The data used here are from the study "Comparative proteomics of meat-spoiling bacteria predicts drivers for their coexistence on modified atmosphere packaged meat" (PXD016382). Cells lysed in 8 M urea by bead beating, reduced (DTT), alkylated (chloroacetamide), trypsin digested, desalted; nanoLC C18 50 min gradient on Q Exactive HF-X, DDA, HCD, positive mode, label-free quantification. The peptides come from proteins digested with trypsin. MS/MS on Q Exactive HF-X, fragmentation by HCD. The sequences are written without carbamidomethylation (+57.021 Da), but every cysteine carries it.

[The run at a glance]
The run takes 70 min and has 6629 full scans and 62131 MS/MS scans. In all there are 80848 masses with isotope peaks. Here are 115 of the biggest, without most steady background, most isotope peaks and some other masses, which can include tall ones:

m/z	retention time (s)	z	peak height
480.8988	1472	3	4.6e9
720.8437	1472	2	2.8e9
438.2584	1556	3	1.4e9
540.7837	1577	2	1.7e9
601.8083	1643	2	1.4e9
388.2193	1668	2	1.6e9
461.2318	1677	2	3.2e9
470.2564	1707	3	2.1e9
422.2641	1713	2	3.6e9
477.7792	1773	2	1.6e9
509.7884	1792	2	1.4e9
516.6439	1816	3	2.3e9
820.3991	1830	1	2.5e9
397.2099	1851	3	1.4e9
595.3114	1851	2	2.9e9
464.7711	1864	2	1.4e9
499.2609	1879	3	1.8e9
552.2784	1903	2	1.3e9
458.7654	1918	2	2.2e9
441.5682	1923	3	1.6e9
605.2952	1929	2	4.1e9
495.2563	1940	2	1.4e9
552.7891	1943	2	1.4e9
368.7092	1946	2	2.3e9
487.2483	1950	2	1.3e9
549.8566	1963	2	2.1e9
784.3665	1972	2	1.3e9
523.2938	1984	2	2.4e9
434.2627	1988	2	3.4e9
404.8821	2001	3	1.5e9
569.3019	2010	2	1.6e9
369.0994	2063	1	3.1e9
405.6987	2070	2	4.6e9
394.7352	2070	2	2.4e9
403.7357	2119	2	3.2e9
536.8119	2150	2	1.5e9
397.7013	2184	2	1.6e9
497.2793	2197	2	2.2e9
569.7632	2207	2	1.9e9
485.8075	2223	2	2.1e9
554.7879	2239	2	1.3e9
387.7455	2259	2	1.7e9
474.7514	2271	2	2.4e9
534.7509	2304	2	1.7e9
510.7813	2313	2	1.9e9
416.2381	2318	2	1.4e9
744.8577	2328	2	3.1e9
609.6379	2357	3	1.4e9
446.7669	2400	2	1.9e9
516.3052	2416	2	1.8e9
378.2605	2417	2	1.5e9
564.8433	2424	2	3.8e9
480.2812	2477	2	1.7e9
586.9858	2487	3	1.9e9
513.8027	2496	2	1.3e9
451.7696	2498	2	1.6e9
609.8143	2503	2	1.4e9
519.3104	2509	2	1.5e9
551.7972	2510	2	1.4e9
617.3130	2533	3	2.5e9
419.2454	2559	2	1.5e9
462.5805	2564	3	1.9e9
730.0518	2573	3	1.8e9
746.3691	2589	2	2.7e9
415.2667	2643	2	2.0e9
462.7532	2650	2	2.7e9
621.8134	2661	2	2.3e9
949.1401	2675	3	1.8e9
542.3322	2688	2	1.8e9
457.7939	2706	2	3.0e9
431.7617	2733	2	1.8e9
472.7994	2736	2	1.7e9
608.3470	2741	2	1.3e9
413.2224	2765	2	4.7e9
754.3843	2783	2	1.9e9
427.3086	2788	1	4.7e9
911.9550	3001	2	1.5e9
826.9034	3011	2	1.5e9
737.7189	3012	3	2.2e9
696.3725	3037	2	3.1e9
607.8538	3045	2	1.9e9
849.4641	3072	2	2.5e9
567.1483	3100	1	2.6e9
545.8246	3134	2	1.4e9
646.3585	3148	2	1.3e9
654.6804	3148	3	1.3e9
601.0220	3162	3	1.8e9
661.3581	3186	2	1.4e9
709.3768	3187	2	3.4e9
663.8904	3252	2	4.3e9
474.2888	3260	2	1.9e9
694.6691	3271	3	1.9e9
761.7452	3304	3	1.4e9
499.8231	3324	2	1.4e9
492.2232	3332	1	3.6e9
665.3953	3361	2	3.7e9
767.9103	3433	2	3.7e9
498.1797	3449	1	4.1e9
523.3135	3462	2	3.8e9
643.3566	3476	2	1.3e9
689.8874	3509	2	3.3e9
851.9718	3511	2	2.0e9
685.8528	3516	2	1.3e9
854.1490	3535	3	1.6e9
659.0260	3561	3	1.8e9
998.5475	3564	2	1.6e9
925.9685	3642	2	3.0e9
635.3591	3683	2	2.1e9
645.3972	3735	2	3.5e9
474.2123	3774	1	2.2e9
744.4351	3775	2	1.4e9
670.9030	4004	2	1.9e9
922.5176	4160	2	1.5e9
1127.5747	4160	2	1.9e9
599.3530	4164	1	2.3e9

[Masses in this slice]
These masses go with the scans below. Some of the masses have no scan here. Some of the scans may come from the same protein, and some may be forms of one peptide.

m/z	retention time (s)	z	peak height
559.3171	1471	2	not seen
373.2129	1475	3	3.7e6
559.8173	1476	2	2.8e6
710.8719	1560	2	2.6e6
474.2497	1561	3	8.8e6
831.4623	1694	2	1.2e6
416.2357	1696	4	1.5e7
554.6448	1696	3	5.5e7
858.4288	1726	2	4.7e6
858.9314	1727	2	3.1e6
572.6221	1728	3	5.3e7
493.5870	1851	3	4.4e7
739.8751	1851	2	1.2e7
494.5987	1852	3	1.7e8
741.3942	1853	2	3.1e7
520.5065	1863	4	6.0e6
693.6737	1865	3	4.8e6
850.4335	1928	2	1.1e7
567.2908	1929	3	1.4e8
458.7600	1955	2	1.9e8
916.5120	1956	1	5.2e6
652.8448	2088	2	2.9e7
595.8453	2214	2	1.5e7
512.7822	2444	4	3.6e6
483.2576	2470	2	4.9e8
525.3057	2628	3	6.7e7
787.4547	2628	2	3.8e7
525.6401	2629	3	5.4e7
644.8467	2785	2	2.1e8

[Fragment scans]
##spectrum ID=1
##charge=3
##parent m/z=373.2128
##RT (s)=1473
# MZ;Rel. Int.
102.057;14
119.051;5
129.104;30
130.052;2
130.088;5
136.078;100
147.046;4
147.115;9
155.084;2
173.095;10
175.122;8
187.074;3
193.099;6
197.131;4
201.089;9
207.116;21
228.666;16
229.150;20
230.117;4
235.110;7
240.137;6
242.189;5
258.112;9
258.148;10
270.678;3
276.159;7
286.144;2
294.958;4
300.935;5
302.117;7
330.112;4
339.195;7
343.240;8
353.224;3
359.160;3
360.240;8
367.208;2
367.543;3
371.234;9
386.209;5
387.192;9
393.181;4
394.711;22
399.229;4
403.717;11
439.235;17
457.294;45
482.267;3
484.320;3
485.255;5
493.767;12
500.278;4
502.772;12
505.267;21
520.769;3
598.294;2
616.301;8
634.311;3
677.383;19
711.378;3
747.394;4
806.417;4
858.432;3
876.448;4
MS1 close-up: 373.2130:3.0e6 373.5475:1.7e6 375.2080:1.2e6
Identified fragments: 147.115 [y1], 276.159 [y2], 505.267 [y4], 634.311 [y5], 747.394 [y6], 876.448 [y7], 502.772 [y8++], 242.189 [b2], 371.234 [b3], 484.320 [b4], 129.104 [y1-H2O], 130.088 [y1-NH3], 258.148 [y2-H2O], 386.209 [y3-H2O], 387.192 [y3-NH3], 616.301 [y5-H2O], 858.432 [y7-H2O], 493.767 [y8-H2O++], 353.224 [b3-H2O], 343.240 [a3], 367.208 [precursor-H2O+++], 359.160 [int ETQ], 500.278 [int KEIE], 102.057 [Imm-E], 367.543 [precursor-H2O+++ isotope]
Likeliest peptide: IKEIETQEK (99%)

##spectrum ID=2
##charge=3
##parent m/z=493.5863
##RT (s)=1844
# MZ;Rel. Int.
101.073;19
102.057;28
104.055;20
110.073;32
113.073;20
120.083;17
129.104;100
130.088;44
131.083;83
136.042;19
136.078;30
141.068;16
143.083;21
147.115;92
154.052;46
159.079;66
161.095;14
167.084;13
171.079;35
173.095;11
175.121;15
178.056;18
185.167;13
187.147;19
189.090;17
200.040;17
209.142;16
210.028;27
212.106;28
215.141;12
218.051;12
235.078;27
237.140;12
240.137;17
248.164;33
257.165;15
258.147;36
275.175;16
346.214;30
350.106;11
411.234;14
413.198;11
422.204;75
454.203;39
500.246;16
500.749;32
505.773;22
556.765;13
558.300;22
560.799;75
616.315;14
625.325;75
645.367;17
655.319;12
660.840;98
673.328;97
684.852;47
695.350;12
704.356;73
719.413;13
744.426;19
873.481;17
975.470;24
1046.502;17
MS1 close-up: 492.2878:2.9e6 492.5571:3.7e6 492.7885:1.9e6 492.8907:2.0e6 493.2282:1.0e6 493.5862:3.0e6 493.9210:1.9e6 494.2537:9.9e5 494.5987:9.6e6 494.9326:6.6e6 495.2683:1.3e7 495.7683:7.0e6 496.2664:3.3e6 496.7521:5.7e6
Identified fragments: 147.115 [y1], 275.175 [y2], 346.214 [y3], 560.799 [y10++], 625.325 [y11++], 660.840 [y12++], 704.356 [y13++], 159.079 [b2], 129.104 [y1-H2O], 130.088 [y1-NH3], 257.165 [y2-H2O], 258.147 [y2-NH3], 616.315 [y11-H2O++], 695.350 [y13-H2O++], 141.068 [b2-H2O], 212.106 [b3-H2O], 131.083 [a2], 101.073 [Imm-Q], 102.057 [Imm-E], 120.083 [Imm-F]
Likeliest peptide: ASAEGERDGFIAQK (99%)

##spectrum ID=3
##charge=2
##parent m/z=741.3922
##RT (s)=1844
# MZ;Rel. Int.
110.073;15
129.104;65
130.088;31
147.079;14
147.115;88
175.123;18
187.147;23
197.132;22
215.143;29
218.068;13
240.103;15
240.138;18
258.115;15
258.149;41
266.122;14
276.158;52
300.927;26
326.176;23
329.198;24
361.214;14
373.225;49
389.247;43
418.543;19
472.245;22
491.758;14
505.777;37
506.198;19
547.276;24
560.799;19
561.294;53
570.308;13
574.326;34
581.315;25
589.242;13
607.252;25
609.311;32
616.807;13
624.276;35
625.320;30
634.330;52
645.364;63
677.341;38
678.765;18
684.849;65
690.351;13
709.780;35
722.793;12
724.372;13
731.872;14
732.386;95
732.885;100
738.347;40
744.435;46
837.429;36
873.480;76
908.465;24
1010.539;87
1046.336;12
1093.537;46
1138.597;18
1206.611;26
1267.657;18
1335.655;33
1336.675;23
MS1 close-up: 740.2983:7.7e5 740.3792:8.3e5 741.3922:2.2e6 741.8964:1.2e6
Identified fragments: 147.115 [y1], 276.158 [y2], 389.247 [y3], 574.326 [y5], 645.364 [y6], 744.435 [y7], 873.480 [y8], 1010.539 [y9], 505.777 [y9++], 1138.597 [y10], 1267.657 [y11], 634.330 [y11++], 684.849 [y12++], 215.143 [b2], 472.245 [b4], 609.311 [b5], 738.347 [b6], 837.429 [b7], 908.465 [b8], 1093.537 [b10], 547.276 [b10++], 1206.611 [b11], 1335.655 [b12], 129.104 [y1-H2O], 130.088 [y1-NH3], 258.149 [y2-H2O], 560.799 [y10-H2O++], 561.294 [y10-NH3++], 625.320 [y11-H2O++], 197.132 [b2-H2O], 326.176 [b3-H2O], 187.147 [a2], 581.315 [a5], 732.386 [precursor-H2O++], 732.885 [precursor-NH3++], 110.073 [Imm-H]
Likeliest peptide: LTEQHEVAGQLEK (99%)

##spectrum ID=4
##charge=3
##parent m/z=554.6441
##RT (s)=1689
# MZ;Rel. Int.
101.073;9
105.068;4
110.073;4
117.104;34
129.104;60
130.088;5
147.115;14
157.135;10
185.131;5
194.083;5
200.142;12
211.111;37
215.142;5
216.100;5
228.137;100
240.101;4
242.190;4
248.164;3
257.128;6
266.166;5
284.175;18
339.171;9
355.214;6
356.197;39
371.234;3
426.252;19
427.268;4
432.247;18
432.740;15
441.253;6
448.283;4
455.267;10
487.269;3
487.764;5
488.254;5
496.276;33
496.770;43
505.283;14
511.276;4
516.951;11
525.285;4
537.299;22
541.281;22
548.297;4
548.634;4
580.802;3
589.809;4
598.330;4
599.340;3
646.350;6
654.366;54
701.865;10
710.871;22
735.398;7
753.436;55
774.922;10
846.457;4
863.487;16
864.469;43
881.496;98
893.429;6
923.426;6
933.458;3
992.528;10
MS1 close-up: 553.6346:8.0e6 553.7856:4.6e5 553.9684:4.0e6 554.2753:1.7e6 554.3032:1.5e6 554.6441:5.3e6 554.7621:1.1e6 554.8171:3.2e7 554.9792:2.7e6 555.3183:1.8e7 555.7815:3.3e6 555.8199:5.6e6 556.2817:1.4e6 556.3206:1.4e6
Against scan 1, this peptide measures about 544.29 Da heavier. The peaks in common include that scan's b2, b3 and y1. Moved by the same mass, divided by the ion's charge: that scan's y8++ to 774.922 (y13++ here).
Identified fragments: 147.115 [y1], 248.164 [y2], 448.283 [y4], 525.285 [y9++], 589.809 [y10++], 646.350 [y11++], 710.871 [y12++], 774.922 [y13++], 516.951 [y13+++], 242.190 [b2], 371.234 [b3], 129.104 [y1-H2O], 130.088 [y1-NH3], 580.802 [y10-H2O++], 701.865 [y12-H2O++], 101.073 [Imm-Q]
Likeliest peptide: IKEIETQEKDVTTK (90%)

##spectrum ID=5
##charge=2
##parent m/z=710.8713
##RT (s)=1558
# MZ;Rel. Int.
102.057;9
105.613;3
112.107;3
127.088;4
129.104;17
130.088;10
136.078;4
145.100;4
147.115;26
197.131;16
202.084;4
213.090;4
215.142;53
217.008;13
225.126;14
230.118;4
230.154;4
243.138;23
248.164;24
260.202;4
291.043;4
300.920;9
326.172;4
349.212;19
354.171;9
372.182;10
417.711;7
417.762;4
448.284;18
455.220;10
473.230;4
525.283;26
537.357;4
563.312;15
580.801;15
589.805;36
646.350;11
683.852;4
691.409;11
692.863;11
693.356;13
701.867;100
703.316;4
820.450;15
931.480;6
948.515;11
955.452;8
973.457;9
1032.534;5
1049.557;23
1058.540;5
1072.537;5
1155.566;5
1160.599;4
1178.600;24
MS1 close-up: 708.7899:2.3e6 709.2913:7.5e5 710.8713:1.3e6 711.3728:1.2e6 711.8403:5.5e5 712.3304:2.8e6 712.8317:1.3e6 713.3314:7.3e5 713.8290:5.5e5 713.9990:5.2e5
Relative to scan 4, this peptide measures about 241.18 Da lighter. The peaks in common include scan 4's y1, y2, y4, y9++, y10++ and y11++.
Identified fragments: 147.115 [y1], 248.164 [y2], 349.212 [y3], 448.284 [y4], 563.312 [y5], 691.409 [y6], 820.450 [y7], 948.515 [y8], 1049.557 [y9], 525.283 [y9++], 1178.600 [y10], 589.805 [y10++], 646.350 [y11++], 243.138 [b2], 372.182 [b3], 473.230 [b4], 973.457 [b8], 1072.537 [b9], 129.104 [y1-H2O], 130.088 [y1-NH3], 230.154 [y2-H2O], 931.480 [y8-NH3], 1032.534 [y9-NH3], 1160.599 [y10-H2O], 580.801 [y10-H2O++], 225.126 [b2-H2O], 354.171 [b3-H2O], 455.220 [b4-H2O], 955.452 [b8-H2O], 1155.566 [b10-H2O], 102.057 [a1], 215.142 [a2], 701.867 [precursor-H2O++], 230.118 [int TQ]
Likeliest peptide: EIETQEKDVTTK (99%)

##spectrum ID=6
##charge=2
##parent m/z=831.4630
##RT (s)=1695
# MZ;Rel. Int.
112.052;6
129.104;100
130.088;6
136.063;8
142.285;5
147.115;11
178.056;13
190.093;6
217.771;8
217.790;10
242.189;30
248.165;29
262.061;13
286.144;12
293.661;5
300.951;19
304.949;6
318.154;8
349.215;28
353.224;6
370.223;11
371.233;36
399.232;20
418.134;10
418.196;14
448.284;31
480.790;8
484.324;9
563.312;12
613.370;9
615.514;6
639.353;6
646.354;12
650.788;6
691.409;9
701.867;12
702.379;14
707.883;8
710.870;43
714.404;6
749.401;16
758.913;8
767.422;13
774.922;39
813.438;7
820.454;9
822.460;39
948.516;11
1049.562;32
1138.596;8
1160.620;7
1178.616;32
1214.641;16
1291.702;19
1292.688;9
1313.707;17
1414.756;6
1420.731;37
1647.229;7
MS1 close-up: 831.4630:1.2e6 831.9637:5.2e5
The same neutral mass as scan 4, in a different charge state and at about the same time. Shared peaks include that scan's b2, b3, y1, y2, y4, y11++, y12++ and y13++.
Identified fragments: 147.115 [y1], 248.165 [y2], 349.215 [y3], 448.284 [y4], 563.312 [y5], 691.409 [y6], 820.454 [y7], 948.516 [y8], 1049.562 [y9], 1178.616 [y10], 1291.702 [y11], 646.354 [y11++], 1420.731 [y12], 710.870 [y12++], 774.922 [y13++], 242.189 [b2], 371.233 [b3], 484.324 [b4], 613.370 [b5], 714.404 [b6], 1214.641 [b10], 1313.707 [b11], 1414.756 [b12], 707.883 [b12++], 129.104 [y1-H2O], 130.088 [y1-NH3], 701.867 [y12-H2O++], 353.224 [b3-H2O], 749.401 [b13-H2O++], 822.460 [precursor-H2O++]
Likeliest peptide: IKEIETQEKDVTTK (99%)

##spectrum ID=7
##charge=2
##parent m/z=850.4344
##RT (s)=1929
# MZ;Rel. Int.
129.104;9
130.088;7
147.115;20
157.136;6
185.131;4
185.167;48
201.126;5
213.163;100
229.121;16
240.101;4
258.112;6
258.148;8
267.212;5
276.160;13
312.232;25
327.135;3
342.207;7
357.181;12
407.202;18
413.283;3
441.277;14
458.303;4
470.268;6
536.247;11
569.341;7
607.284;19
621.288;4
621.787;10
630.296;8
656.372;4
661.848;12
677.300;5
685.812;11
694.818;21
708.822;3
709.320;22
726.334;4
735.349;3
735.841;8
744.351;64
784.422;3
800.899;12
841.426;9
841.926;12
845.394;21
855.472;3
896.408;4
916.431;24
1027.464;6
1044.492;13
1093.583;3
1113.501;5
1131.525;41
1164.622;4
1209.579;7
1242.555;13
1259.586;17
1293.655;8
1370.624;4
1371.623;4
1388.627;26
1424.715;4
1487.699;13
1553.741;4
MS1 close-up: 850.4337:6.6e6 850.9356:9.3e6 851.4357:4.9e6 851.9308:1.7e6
Identified fragments: 147.115 [y1], 276.160 [y2], 407.202 [y3], 536.247 [y4], 607.284 [y5], 845.394 [y7], 916.431 [y8], 1044.492 [y9], 1131.525 [y10], 1259.586 [y11], 630.296 [y11++], 1388.627 [y12], 694.818 [y12++], 1487.699 [y13], 744.351 [y13++], 800.899 [y14++], 213.163 [b2], 312.232 [b3], 441.277 [b4], 569.341 [b5], 656.372 [b6], 855.472 [b8], 1093.583 [b10], 1164.622 [b11], 1293.655 [b12], 1424.715 [b13], 1553.741 [b14], 129.104 [y1-H2O], 130.088 [y1-NH3], 258.148 [y2-H2O], 726.334 [y6-H2O], 1027.464 [y9-NH3], 1242.555 [y11-NH3], 621.288 [y11-H2O++], 621.787 [y11-NH3++], 1370.624 [y12-H2O], 685.812 [y12-H2O++], 735.349 [y13-H2O++], 735.841 [y13-NH3++], 185.167 [a2], 413.283 [a4], 841.426 [precursor-H2O++], 841.926 [precursor-NH3++], 201.126 [int VE-CO], 229.121 [int VE], 240.101 [int EQ-H2O], 258.112 [int EQ], 342.207 [int LVE], 357.181 [int VEQ], 470.268 [int LVEQ], 1371.623 [y12-H2O isotope]
Likeliest peptide: VLVEQSQATHAEMEK (99%)

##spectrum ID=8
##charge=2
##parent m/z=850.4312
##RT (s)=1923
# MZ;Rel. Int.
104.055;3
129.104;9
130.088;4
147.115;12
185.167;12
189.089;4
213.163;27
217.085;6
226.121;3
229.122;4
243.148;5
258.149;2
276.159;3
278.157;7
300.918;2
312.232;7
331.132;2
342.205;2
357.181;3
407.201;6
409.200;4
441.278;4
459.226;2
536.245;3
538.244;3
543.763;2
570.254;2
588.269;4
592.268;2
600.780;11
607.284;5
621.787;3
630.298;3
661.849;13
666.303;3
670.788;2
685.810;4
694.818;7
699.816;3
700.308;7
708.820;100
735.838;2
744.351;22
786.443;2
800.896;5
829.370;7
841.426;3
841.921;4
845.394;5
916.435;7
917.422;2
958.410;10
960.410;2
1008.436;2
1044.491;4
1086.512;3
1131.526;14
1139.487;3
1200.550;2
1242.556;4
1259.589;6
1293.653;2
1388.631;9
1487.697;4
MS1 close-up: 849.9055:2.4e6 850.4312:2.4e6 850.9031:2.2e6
The same precursor as scan 7 and at about the same time. Recurring here: scan 7's y10, y11, y11++, y12, y12++, y13, y13++ and y14++.
Identified fragments: 147.115 [y1], 276.159 [y2], 407.201 [y3], 536.245 [y4], 607.284 [y5], 845.394 [y7], 916.435 [y8], 1044.491 [y9], 1131.526 [y10], 1259.589 [y11], 630.298 [y11++], 1388.631 [y12], 694.818 [y12++], 1487.697 [y13], 744.351 [y13++], 800.896 [y14++], 213.163 [b2], 312.232 [b3], 441.278 [b4], 1293.653 [b12], 129.104 [y1-H2O], 130.088 [y1-NH3], 258.149 [y2-H2O], 1242.556 [y11-NH3], 621.787 [y11-NH3++], 685.810 [y12-H2O++], 735.838 [y13-NH3++], 185.167 [a2], 841.426 [precursor-H2O++], 841.921 [precursor-NH3++], 229.122 [int VE], 342.205 [int LVE], 357.181 [int VEQ], 104.055 [Imm-M]
Likeliest peptide: VLVEQSQATHAEMEK (99%)

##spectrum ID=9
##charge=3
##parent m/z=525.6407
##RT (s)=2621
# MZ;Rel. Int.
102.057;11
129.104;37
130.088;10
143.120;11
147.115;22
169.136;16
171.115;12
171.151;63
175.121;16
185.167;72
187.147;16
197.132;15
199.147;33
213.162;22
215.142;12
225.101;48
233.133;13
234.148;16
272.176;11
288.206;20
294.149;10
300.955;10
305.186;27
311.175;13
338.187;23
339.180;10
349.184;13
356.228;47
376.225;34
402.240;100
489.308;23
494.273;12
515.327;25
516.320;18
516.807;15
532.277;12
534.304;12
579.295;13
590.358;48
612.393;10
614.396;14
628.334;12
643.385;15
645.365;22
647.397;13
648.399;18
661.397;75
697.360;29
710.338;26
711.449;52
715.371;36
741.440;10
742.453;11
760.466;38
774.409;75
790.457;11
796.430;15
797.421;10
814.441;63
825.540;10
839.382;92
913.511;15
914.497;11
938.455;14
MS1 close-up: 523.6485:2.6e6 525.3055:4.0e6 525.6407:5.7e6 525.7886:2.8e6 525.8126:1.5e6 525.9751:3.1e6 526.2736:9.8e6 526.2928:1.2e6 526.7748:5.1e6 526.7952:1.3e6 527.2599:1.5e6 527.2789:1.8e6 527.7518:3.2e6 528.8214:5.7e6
Identified fragments: 147.115 [y1], 234.148 [y2], 305.186 [y3], 376.225 [y4], 489.308 [y5], 590.358 [y6], 661.397 [y7], 760.466 [y8], 628.334 [b5], 715.371 [b6], 814.441 [b7], 913.511 [b8], 129.104 [y1-H2O], 130.088 [y1-NH3], 643.385 [y7-H2O], 742.453 [y8-H2O], 697.360 [b6-H2O], 349.184 [b6-H2O++], 796.430 [b7-H2O], 797.421 [b7-NH3], 102.057 [Imm-E]
Likeliest peptide: KLEQESVVATLAASK via the M+1 peak (99%)

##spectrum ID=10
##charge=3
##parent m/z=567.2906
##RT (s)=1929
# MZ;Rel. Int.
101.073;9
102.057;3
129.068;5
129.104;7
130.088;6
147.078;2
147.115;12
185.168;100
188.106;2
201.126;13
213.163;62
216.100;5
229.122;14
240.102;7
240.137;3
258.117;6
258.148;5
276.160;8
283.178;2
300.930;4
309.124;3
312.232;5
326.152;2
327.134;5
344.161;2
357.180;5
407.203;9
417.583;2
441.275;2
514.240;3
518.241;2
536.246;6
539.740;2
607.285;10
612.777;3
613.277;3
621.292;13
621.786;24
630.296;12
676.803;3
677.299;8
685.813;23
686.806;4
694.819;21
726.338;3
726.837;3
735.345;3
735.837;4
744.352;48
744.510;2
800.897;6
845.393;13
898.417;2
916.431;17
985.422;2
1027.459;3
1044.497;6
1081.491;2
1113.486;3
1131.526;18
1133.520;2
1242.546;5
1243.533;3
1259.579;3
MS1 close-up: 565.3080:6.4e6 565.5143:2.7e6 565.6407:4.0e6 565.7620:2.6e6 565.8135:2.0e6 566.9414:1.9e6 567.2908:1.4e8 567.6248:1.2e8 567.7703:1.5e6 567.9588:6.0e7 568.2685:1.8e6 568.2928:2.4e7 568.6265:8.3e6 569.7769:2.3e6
The same neutral mass as scan 8, at another charge and at about the same time. The peaks in common include that scan's y8, y9, y10, y11, y11++, y12++, y13++ and y14++.
Identified fragments: 147.115 [y1], 276.160 [y2], 407.203 [y3], 536.246 [y4], 607.285 [y5], 845.393 [y7], 916.431 [y8], 1044.497 [y9], 1131.526 [y10], 1259.579 [y11], 630.296 [y11++], 694.819 [y12++], 744.352 [y13++], 800.897 [y14++], 213.163 [b2], 312.232 [b3], 441.275 [b4], 129.104 [y1-H2O], 130.088 [y1-NH3], 258.148 [y2-H2O], 726.338 [y6-H2O], 898.417 [y8-H2O], 1027.459 [y9-NH3], 514.240 [y9-NH3++], 621.292 [y11-H2O++], 621.786 [y11-NH3++], 685.813 [y12-H2O++], 735.345 [y13-H2O++], 735.837 [y13-NH3++], 185.168 [a2], 188.106 [int QS-CO], 201.126 [int VE-CO], 216.100 [int QS], 229.122 [int VE], 326.152 [int QSQ-H2O], 344.161 [int QSQ], 357.180 [int VEQ], 101.073 [Imm-Q], 102.057 [Imm-E]
Likeliest peptide: VLVEQSQATHAEMEK (99%)

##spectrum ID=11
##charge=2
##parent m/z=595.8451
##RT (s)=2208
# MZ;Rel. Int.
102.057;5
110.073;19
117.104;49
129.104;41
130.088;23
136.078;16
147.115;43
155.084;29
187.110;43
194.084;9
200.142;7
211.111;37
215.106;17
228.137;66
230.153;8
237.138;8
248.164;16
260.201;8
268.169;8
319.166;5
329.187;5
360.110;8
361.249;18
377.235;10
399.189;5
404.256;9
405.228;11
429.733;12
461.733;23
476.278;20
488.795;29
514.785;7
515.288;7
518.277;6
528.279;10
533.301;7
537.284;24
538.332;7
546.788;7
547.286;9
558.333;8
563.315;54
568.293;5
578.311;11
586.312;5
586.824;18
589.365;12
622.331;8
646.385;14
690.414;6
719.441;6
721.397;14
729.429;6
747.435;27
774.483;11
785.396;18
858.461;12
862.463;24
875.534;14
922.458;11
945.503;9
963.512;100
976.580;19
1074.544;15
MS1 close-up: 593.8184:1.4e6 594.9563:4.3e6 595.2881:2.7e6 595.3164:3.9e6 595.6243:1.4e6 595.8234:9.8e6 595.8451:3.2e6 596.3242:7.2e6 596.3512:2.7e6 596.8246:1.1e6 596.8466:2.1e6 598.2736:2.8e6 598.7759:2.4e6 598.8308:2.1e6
Identified fragments: 147.115 [y1], 248.164 [y2], 404.256 [y4], 533.301 [y5], 646.385 [y6], 774.483 [y7], 875.534 [y8], 976.580 [y9], 488.795 [y9++], 538.332 [y10++], 215.106 [b2], 129.104 [y1-H2O], 130.088 [y1-NH3], 230.153 [y2-H2O], 515.288 [y5-H2O], 399.189 [b4-H2O], 528.279 [b5-NH3], 187.110 [a2], 102.057 [Imm-E]
Likeliest peptide: DVTTKLEGVTK (99%)

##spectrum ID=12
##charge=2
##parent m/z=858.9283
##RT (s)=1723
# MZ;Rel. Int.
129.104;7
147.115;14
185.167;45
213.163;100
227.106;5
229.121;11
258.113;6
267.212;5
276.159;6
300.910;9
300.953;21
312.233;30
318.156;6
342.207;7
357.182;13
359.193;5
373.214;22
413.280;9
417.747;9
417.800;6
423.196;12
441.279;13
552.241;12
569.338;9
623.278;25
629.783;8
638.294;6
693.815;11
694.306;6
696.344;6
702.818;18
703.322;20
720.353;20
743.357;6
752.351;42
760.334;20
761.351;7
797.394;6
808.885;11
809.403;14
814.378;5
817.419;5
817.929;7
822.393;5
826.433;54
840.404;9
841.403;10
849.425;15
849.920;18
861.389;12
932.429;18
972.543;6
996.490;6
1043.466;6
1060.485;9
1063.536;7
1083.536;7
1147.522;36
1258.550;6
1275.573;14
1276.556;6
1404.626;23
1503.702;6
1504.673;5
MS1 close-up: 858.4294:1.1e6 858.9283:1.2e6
Identified fragments: 147.115 [y1], 276.159 [y2], 423.196 [y3], 552.241 [y4], 623.278 [y5], 760.334 [y6], 861.389 [y7], 932.429 [y8], 1060.485 [y9], 1147.522 [y10], 1275.573 [y11], 638.294 [y11++], 1404.626 [y12], 702.818 [y12++], 1503.702 [y13], 752.351 [y13++], 808.885 [y14++], 213.163 [b2], 312.233 [b3], 441.279 [b4], 569.338 [b5], 129.104 [y1-H2O], 696.344 [y6-CH4SO], 797.394 [y7-CH4SO], 996.490 [y9-CH4SO], 1043.466 [y9-NH3], 1258.550 [y11-NH3], 629.783 [y11-NH3++], 693.815 [y12-H2O++], 694.306 [y12-NH3++], 720.353 [y13-CH4SO++], 185.167 [a2], 413.280 [a4], 826.433 [precursor-CH4SO++], 849.425 [precursor-H2O++], 849.920 [precursor-NH3++], 229.121 [int VE], 258.113 [int EQ], 342.207 [int LVE], 357.182 [int VEQ], 703.322 [y12++ isotope]
Likeliest peptide: VLVEQSQATHAEM(+15.99)EK via the M+1 peak (99%)

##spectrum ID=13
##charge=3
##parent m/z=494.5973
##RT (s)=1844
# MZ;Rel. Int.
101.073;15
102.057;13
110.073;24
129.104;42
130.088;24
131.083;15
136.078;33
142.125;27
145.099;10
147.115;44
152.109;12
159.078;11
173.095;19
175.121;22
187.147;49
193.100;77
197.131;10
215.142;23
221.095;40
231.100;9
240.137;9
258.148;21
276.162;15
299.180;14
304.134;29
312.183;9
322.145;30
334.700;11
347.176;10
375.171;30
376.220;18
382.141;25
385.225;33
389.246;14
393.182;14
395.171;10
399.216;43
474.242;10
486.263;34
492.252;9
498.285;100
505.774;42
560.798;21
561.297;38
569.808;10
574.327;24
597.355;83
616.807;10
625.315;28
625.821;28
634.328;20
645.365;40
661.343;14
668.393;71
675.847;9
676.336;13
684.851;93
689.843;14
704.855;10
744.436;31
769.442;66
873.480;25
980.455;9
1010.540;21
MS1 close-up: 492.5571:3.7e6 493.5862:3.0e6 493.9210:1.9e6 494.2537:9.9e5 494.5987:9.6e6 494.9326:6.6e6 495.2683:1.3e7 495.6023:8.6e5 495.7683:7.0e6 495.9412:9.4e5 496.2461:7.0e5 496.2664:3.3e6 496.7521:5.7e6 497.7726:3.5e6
Same neutral mass as scan 3, in a different charge state and at about the same time. Shared peaks include that scan's y5, y6, y7, y8, y9, y9++, y11++ and y12++.
Identified fragments: 147.115 [y1], 276.162 [y2], 389.246 [y3], 574.327 [y5], 645.365 [y6], 744.436 [y7], 873.480 [y8], 1010.540 [y9], 505.774 [y9++], 569.808 [y10++], 634.328 [y11++], 684.851 [y12++], 215.142 [b2], 129.104 [y1-H2O], 130.088 [y1-NH3], 258.148 [y2-H2O], 560.798 [y10-H2O++], 561.297 [y10-NH3++], 625.315 [y11-H2O++], 675.847 [y12-H2O++], 676.336 [y12-NH3++], 197.131 [b2-H2O], 474.242 [b9-H2O++], 187.147 [a2], 395.171 [int EQH], 101.073 [Imm-Q], 102.057 [Imm-E], 110.073 [Imm-H], 625.821 [y11-H2O++ isotope]
Likeliest peptide: LTEQHEVAGQLEK (99%)

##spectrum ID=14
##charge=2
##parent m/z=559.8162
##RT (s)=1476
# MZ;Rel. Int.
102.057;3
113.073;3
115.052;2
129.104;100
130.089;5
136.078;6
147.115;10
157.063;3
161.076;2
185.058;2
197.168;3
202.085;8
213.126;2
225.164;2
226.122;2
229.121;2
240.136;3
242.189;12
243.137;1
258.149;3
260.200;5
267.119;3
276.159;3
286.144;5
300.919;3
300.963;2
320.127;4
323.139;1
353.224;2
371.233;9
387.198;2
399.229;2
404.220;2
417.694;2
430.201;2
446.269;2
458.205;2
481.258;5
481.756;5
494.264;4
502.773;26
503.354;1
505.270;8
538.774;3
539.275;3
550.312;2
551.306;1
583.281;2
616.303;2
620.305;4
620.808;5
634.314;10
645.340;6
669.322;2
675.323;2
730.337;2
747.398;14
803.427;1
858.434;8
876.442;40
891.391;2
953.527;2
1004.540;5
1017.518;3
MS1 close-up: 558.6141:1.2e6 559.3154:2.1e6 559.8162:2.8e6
Identified fragments: 147.115 [y1], 276.159 [y2], 404.220 [y3], 505.270 [y4], 634.314 [y5], 747.398 [y6], 876.442 [y7], 1004.540 [y8], 502.773 [y8++], 242.189 [b2], 371.233 [b3], 129.104 [y1-H2O], 130.089 [y1-NH3], 258.149 [y2-H2O], 616.303 [y5-H2O], 858.434 [y7-H2O], 494.264 [y8-NH3++], 225.164 [b2-NH3], 353.224 [b3-H2O], 550.312 [precursor-H2O++], 243.137 [int EI], 102.057 [Imm-E]
Likeliest peptide: IKEIETQEK via the M+1 peak (99%)

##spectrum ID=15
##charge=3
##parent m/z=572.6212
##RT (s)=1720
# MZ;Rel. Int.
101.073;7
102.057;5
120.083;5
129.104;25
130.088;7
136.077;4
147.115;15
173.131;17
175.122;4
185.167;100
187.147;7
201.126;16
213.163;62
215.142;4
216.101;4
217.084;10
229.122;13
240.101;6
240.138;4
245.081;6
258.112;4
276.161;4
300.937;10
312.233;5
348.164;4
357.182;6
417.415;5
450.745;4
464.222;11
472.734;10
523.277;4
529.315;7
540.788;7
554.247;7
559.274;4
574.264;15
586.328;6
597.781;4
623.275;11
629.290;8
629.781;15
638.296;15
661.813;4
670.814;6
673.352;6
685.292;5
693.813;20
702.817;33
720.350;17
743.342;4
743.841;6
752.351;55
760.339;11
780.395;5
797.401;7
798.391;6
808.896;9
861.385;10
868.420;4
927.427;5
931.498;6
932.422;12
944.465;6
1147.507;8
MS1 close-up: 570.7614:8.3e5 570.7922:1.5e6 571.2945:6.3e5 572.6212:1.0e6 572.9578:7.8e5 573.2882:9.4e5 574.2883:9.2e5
Against scan 7, this peptide measures about 15.99 Da heavier. Shared peaks include that scan's b2, b3, y1 and y2. Moved by the same mass, divided by the ion's charge: scan 7's y5 to 623.275, y7 to 861.385, y8 to 932.422, y11++ to 638.296, y12++ to 702.817.
Identified fragments: 147.115 [y1], 276.161 [y2], 623.275 [y5], 760.339 [y6], 861.385 [y7], 932.422 [y8], 574.264 [y10++], 638.296 [y11++], 702.817 [y12++], 752.351 [y13++], 808.896 [y14++], 213.163 [b2], 312.233 [b3], 129.104 [y1-H2O], 130.088 [y1-NH3], 629.290 [y11-H2O++], 629.781 [y11-NH3++], 670.814 [y12-CH4SO++], 693.813 [y12-H2O++], 720.350 [y13-CH4SO++], 743.342 [y13-H2O++], 743.841 [y13-NH3++], 185.167 [a2], 201.126 [int VE-CO], 216.101 [int QS], 229.122 [int VE], 240.101 [int EQ-H2O], 258.112 [int EQ], 357.182 [int VEQ], 101.073 [Imm-Q], 102.057 [Imm-E]
Likeliest peptide: VLVEQSQATHAEM(+15.99)EK (99%)

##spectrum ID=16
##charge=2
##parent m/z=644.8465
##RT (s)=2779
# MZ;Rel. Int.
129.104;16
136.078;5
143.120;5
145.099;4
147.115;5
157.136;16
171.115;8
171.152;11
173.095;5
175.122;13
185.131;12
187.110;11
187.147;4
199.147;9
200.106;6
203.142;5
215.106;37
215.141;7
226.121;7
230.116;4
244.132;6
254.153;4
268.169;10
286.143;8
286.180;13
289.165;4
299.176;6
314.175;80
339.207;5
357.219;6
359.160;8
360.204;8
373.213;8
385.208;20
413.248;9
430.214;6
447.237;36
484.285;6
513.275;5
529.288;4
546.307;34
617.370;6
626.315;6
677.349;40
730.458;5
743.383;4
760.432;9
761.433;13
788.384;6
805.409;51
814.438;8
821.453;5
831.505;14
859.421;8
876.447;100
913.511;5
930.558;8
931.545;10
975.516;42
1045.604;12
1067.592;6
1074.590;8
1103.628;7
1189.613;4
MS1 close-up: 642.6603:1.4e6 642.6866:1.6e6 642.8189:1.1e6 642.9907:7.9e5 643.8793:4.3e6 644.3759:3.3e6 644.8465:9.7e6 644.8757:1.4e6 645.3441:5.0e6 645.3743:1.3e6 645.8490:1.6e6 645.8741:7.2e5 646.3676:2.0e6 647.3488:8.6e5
Identified fragments: 175.122 [y1], 289.165 [y2], 360.204 [y3], 447.237 [y4], 546.307 [y5], 677.349 [y6], 805.409 [y7], 876.447 [y8], 975.516 [y9], 1074.590 [y10], 1189.613 [y11], 215.106 [b2], 314.175 [b3], 413.248 [b4], 484.285 [b5], 743.383 [b7], 788.384 [y7-NH3], 859.421 [y8-NH3], 430.214 [y8-NH3++], 187.110 [a2], 286.180 [a3], 143.120 [int VA-CO], 171.115 [int VA], 171.152 [int VV-CO], 199.147 [int VV], 200.106 [int AQ], 299.176 [int VAQ]
Likeliest peptide: VDVVAQMVSANR (99%)

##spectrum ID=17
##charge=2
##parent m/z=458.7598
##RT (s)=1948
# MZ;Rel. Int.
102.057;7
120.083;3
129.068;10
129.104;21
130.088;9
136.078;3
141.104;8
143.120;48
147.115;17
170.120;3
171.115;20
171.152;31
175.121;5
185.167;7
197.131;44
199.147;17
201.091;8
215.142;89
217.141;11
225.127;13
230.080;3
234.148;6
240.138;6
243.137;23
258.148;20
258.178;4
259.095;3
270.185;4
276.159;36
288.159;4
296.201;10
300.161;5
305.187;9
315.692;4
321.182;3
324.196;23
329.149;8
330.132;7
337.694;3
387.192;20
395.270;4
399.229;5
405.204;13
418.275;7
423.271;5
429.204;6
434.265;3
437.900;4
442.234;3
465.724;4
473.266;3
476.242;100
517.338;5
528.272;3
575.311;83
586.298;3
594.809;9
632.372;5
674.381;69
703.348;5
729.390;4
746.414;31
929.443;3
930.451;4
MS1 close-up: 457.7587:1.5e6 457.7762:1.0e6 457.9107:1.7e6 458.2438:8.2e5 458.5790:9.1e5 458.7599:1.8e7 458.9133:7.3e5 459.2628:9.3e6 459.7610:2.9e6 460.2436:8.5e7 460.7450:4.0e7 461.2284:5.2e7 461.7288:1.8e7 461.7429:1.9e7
Identified fragments: 147.115 [y1], 276.159 [y2], 405.204 [y3], 476.242 [y4], 575.311 [y5], 288.159 [y5++], 674.381 [y6], 337.694 [y6++], 243.137 [b2], 129.104 [y1-H2O], 130.088 [y1-NH3], 258.148 [y2-H2O], 387.192 [y3-H2O], 225.127 [b2-H2O], 324.196 [b3-H2O], 423.271 [b4-H2O], 102.057 [a1], 215.142 [a2], 171.152 [int VV-CO], 199.147 [int VV], 201.091 [int AE], 259.095 [int EE], 270.185 [int VVA], 300.161 [int VAE], 330.132 [int AEE], 399.229 [int VVAE], 429.204 [int VAEE]
Likeliest peptide: EIVVAEEK (99%)
Probable co-eluting peptide: AVNDVIASK, charge 2, m/z 458.77; its peaks: 171.115 [b2], 234.148 [y2], 305.187 [y3], 517.338 [y5], 632.372 [y6], 746.414 [y7]

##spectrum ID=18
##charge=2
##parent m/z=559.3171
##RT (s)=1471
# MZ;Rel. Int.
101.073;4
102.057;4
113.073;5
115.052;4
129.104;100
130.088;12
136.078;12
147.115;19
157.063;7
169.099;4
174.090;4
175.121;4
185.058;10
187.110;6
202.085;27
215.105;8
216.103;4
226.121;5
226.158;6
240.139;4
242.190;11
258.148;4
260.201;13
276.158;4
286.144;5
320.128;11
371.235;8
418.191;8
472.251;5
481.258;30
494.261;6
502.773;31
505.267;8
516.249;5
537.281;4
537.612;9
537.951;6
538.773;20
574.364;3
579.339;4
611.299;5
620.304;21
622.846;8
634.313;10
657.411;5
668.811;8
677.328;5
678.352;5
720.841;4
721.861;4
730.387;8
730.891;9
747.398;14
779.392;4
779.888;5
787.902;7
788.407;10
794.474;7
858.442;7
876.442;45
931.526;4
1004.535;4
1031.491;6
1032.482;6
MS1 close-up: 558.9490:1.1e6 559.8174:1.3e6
The same neutral mass as scan 1, in a different charge state and at about the same time. Recurring here: scan 1's b3, y1, y2, y4, y5, y6, y7 and y8++.
Identified fragments: 147.115 [y1], 276.158 [y2], 505.267 [y4], 634.313 [y5], 747.398 [y6], 876.442 [y7], 1004.535 [y8], 502.773 [y8++], 242.190 [b2], 371.235 [b3], 129.104 [y1-H2O], 130.088 [y1-NH3], 258.148 [y2-H2O], 494.261 [y8-NH3++], 101.073 [Imm-Q], 102.057 [Imm-E]
Likeliest peptide: IKEIETQEK (99%)

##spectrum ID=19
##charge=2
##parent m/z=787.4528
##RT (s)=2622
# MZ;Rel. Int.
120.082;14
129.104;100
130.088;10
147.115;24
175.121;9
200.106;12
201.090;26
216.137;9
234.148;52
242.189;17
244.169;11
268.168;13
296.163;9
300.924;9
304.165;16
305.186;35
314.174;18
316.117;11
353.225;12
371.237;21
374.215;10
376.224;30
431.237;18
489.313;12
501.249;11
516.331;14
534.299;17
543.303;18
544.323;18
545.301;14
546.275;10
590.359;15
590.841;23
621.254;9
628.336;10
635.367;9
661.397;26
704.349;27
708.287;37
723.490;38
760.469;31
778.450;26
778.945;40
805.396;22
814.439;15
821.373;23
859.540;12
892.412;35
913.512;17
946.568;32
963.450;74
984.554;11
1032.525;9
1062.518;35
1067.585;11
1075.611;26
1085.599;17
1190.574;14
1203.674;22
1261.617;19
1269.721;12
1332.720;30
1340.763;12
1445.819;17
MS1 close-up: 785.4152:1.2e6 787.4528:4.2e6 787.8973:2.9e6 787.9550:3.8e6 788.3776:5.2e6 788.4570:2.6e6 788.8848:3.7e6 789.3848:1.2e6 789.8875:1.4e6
Identified fragments: 147.115 [y1], 234.148 [y2], 305.186 [y3], 376.224 [y4], 489.313 [y5], 590.359 [y6], 661.397 [y7], 760.469 [y8], 859.540 [y9], 946.568 [y10], 1075.611 [y11], 1203.674 [y12], 1332.720 [y13], 242.189 [b2], 371.237 [b3], 628.336 [b5], 814.439 [b7], 913.512 [b8], 984.554 [b9], 1085.599 [b10], 543.303 [b10++], 1269.721 [b12], 635.367 [b12++], 1340.763 [b13], 129.104 [y1-H2O], 130.088 [y1-NH3], 216.137 [y2-H2O], 353.225 [b3-H2O], 1067.585 [b10-H2O], 534.299 [b10-H2O++], 590.841 [b11-H2O++], 778.450 [precursor-H2O++], 778.945 [precursor-NH3++]
Likeliest peptide: KLEQESVVATLAASK (99%)
Probable co-eluting peptide: EAIAQVAAISSDDER, charge 2, m/z 787.90; its peaks: 175.121 [y1], 201.090 [b2], 304.165 [y2], 314.174 [b3], 621.254 [y5], 708.287 [y6], 821.373 [y7], 892.412 [y8], 963.450 [y9], 1062.518 [y10], 1190.574 [y11], 1261.617 [y12]

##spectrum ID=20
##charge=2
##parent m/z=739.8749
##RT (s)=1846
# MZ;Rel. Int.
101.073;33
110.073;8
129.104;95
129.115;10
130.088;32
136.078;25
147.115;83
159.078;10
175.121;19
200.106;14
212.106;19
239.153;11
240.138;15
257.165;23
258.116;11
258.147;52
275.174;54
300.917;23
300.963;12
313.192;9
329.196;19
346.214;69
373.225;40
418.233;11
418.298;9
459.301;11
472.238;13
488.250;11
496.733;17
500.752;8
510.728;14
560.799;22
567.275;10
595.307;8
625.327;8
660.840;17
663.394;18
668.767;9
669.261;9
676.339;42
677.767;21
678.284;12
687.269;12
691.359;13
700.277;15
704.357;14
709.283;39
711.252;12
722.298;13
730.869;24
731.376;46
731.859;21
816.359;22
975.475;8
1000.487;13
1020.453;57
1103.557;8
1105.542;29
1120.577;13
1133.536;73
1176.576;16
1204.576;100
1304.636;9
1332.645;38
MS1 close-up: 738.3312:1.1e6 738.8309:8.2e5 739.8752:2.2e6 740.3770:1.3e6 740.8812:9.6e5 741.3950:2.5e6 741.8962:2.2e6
Same neutral mass as scan 2, at another charge and at about the same time. Shared peaks include that scan's b2, y1, y2, y3, y10++, y11++, y12++ and y13++.
Identified fragments: 147.115 [y1], 275.174 [y2], 346.214 [y3], 459.301 [y4], 663.394 [y6], 560.799 [y10++], 625.327 [y11++], 660.840 [y12++], 704.357 [y13++], 159.078 [b2], 816.359 [b8], 1020.453 [b10], 510.728 [b10++], 1133.536 [b11], 567.275 [b11++], 1204.576 [b12], 1332.645 [b13], 129.104 [y1-H2O], 130.088 [y1-NH3], 257.165 [y2-H2O], 258.147 [y2-NH3], 1103.557 [y10-NH3], 212.106 [b3-H2O], 1105.542 [a11], 1176.576 [a12], 1304.636 [a13], 730.869 [precursor-H2O++], 200.106 [int AQ], 313.192 [int IAQ], 101.073 [Imm-Q], 129.115 [Imm-R]
Likeliest peptide: ASAEGERDGFIAQK (99%)

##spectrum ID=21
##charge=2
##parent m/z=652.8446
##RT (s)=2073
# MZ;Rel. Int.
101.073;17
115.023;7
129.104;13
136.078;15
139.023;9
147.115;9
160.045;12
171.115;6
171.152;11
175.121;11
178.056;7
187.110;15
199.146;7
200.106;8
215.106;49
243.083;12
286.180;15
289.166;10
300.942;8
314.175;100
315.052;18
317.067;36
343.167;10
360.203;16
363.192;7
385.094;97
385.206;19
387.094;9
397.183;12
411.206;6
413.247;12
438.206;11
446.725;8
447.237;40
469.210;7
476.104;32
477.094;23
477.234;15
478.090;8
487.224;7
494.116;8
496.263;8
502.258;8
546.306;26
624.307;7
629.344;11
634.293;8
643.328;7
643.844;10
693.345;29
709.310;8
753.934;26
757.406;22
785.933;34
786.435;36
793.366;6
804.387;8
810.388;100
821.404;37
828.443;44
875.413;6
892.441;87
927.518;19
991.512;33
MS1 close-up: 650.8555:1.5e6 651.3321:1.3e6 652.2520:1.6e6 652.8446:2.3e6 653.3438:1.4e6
Against scan 16, this peptide measures about 16.00 Da heavier. Recurring here: scan 16's b2, b3, b4, y1, y2, y3, y4 and y5. Moved by the same mass: scan 16's y6 to 693.345, y7 to 821.404, y8 to 892.441, y9 to 991.512.
Identified fragments: 175.121 [y1], 289.166 [y2], 360.203 [y3], 447.237 [y4], 546.306 [y5], 693.345 [y6], 821.404 [y7], 411.206 [y7++], 892.441 [y8], 446.725 [y8++], 991.512 [y9], 496.263 [y9++], 215.106 [b2], 314.175 [b3], 413.247 [b4], 629.344 [y6-CH4SO], 757.406 [y7-CH4SO], 828.443 [y8-CH4SO], 875.413 [y8-NH3], 927.518 [y9-CH4SO], 187.110 [a2], 286.180 [a3], 643.844 [precursor-H2O++], 101.073 [Imm-Q]
Likeliest peptide: VDVVAQM(+15.99)VSANR (99%)

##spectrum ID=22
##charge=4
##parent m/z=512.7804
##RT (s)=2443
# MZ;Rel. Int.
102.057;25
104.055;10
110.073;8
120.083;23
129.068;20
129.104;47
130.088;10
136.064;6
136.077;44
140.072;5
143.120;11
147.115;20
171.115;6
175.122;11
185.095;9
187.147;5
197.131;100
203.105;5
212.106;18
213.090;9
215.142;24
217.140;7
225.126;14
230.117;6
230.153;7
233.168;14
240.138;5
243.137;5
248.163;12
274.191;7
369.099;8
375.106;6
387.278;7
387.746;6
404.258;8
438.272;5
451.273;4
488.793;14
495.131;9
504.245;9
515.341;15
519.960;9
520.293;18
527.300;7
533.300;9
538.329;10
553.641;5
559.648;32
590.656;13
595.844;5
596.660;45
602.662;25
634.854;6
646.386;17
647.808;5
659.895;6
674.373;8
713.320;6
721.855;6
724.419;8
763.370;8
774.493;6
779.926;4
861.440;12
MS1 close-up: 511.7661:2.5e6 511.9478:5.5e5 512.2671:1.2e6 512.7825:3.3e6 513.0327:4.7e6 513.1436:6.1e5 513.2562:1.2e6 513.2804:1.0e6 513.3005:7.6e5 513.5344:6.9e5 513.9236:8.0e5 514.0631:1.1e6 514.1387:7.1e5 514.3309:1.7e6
Relative to scan 5, the neutral mass is about 627.36 Da heavier. The peaks in common include scan 5's b2, y1 and y2.
Identified fragments: 147.115 [y1], 248.163 [y2], 404.258 [y4], 533.300 [y5], 646.386 [y6], 387.746 [y7++], 438.272 [y8++], 488.793 [y9++], 538.329 [y10++], 595.844 [y11++], 659.895 [y12++], 724.419 [y13++], 559.648 [y15+++], 602.662 [y16+++], 243.137 [b2], 129.104 [y1-H2O], 130.088 [y1-NH3], 230.153 [y2-H2O], 779.926 [y14-NH3++], 225.126 [b2-H2O], 102.057 [a1], 215.142 [a2]
Likeliest peptide: EIETQEKDVTTKLEGVTK (99%)

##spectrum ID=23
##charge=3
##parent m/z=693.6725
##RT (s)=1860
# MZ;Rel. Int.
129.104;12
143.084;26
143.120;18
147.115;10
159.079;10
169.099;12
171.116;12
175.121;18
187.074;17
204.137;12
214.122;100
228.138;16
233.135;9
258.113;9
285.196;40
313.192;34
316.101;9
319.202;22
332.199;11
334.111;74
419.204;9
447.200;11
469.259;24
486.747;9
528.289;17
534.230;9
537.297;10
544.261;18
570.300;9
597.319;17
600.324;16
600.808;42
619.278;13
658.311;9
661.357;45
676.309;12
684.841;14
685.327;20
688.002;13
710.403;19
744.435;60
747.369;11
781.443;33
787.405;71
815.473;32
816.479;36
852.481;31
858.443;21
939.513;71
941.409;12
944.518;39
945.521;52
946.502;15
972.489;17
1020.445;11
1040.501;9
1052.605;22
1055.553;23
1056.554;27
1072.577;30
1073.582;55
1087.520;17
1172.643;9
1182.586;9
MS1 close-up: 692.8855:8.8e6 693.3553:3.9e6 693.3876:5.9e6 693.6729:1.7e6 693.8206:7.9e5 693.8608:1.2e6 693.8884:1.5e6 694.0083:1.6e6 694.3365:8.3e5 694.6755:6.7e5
Relative to scan 20, the neutral mass is about 600.26 Da heavier. Shared peaks include that scan's b2 and b10. Shifted by that mass: that scan's y1 to 747.369 (y6 here).
Identified fragments: 175.121 [y1], 619.278 [y5], 747.369 [y6], 159.079 [b2], 1020.445 [b10], 658.311 [b13-NH3++], 688.002 [precursor-NH3+++]
Likeliest peptide: ASAEGERDGFIAQKEEADR (90%)
Probable co-eluting peptide: GEM(+15.99)ISAAIQHQGK, charge 2, m/z 693.36; its peaks: 147.115 [y1], 187.074 [b2], 204.137 [y2], 332.199 [y3], 334.111 [b3], 447.200 [b4], 469.259 [y4], 534.230 [b5], 597.319 [y5], 676.309 [b7], 710.403 [y6], 781.443 [y7], 852.481 [y8], 939.513 [y9], 1052.605 [y10]

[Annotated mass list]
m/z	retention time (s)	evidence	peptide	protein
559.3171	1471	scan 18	IKEIETQEK	NlpC/P60 family protein (A0AAW9JR37)
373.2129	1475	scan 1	IKEIETQEK	NlpC/P60 family protein (A0AAW9JR37)
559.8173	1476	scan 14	IKEIETQEK via the M+1 peak	NlpC/P60 family protein (A0AAW9JR37)
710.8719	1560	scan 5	EIETQEKDVTTK	NlpC/P60 family protein (A0AAW9JR37)
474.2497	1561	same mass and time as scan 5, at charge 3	EIETQEKDVTTK	NlpC/P60 family protein (A0AAW9JR37)
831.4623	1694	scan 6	IKEIETQEKDVTTK	NlpC/P60 family protein (A0AAW9JR37)
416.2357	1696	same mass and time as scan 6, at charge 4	IKEIETQEKDVTTK	NlpC/P60 family protein (A0AAW9JR37)
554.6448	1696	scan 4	IKEIETQEKDVTTK	NlpC/P60 family protein (A0AAW9JR37)
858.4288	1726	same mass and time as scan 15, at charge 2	VLVEQSQATHAEM(+15.99)EK	NlpC/P60 family protein (A0AAW9JR37)
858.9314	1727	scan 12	VLVEQSQATHAEM(+15.99)EK via the M+1 peak	NlpC/P60 family protein (A0AAW9JR37)
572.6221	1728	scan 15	VLVEQSQATHAEM(+15.99)EK	NlpC/P60 family protein (A0AAW9JR37)
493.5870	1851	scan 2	ASAEGERDGFIAQK	NlpC/P60 family protein (A0AAW9JR37)
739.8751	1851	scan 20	ASAEGERDGFIAQK	NlpC/P60 family protein (A0AAW9JR37)
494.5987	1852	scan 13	LTEQHEVAGQLEK	NlpC/P60 family protein (A0AAW9JR37)
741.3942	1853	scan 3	LTEQHEVAGQLEK	NlpC/P60 family protein (A0AAW9JR37)
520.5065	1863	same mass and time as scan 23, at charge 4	ASAEGERDGFIAQKEEADR	NlpC/P60 family protein (A0AAW9JR37)
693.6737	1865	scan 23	ASAEGERDGFIAQKEEADR	NlpC/P60 family protein (A0AAW9JR37)
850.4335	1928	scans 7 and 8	VLVEQSQATHAEMEK	NlpC/P60 family protein (A0AAW9JR37)
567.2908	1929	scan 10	VLVEQSQATHAEMEK	NlpC/P60 family protein (A0AAW9JR37)
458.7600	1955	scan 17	EIVVAEEK	NlpC/P60 family protein (A0AAW9JR37)
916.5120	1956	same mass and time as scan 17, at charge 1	EIVVAEEK	NlpC/P60 family protein (A0AAW9JR37)
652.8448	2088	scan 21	VDVVAQM(+15.99)VSANR	NlpC/P60 family protein (A0AAW9JR37)
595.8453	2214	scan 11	DVTTKLEGVTK	NlpC/P60 family protein (A0AAW9JR37)
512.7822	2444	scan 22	EIETQEKDVTTKLEGVTK	NlpC/P60 family protein (A0AAW9JR37)
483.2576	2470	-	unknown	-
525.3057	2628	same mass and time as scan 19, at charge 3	KLEQESVVATLAASK	NlpC/P60 family protein (A0AAW9JR37)
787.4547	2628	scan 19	KLEQESVVATLAASK	NlpC/P60 family protein (A0AAW9JR37)
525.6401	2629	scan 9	KLEQESVVATLAASK via the M+1 peak	NlpC/P60 family protein (A0AAW9JR37)
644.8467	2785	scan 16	VDVVAQMVSANR	NlpC/P60 family protein (A0AAW9JR37)

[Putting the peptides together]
- Scans 1, 2, 3, 4, 5, 6, 7, 8, 9, 10, 11, 12, 13, 14, 15, 16, 17, 18, 19, 20, 21, 22 and 23: 12 peptides of NlpC/P60 family protein (RAK27_03750, A0AAW9JR37). These scans cover residues 41-68, 71-85, 137-148, 172-184 and 193-226 of its 397 residues.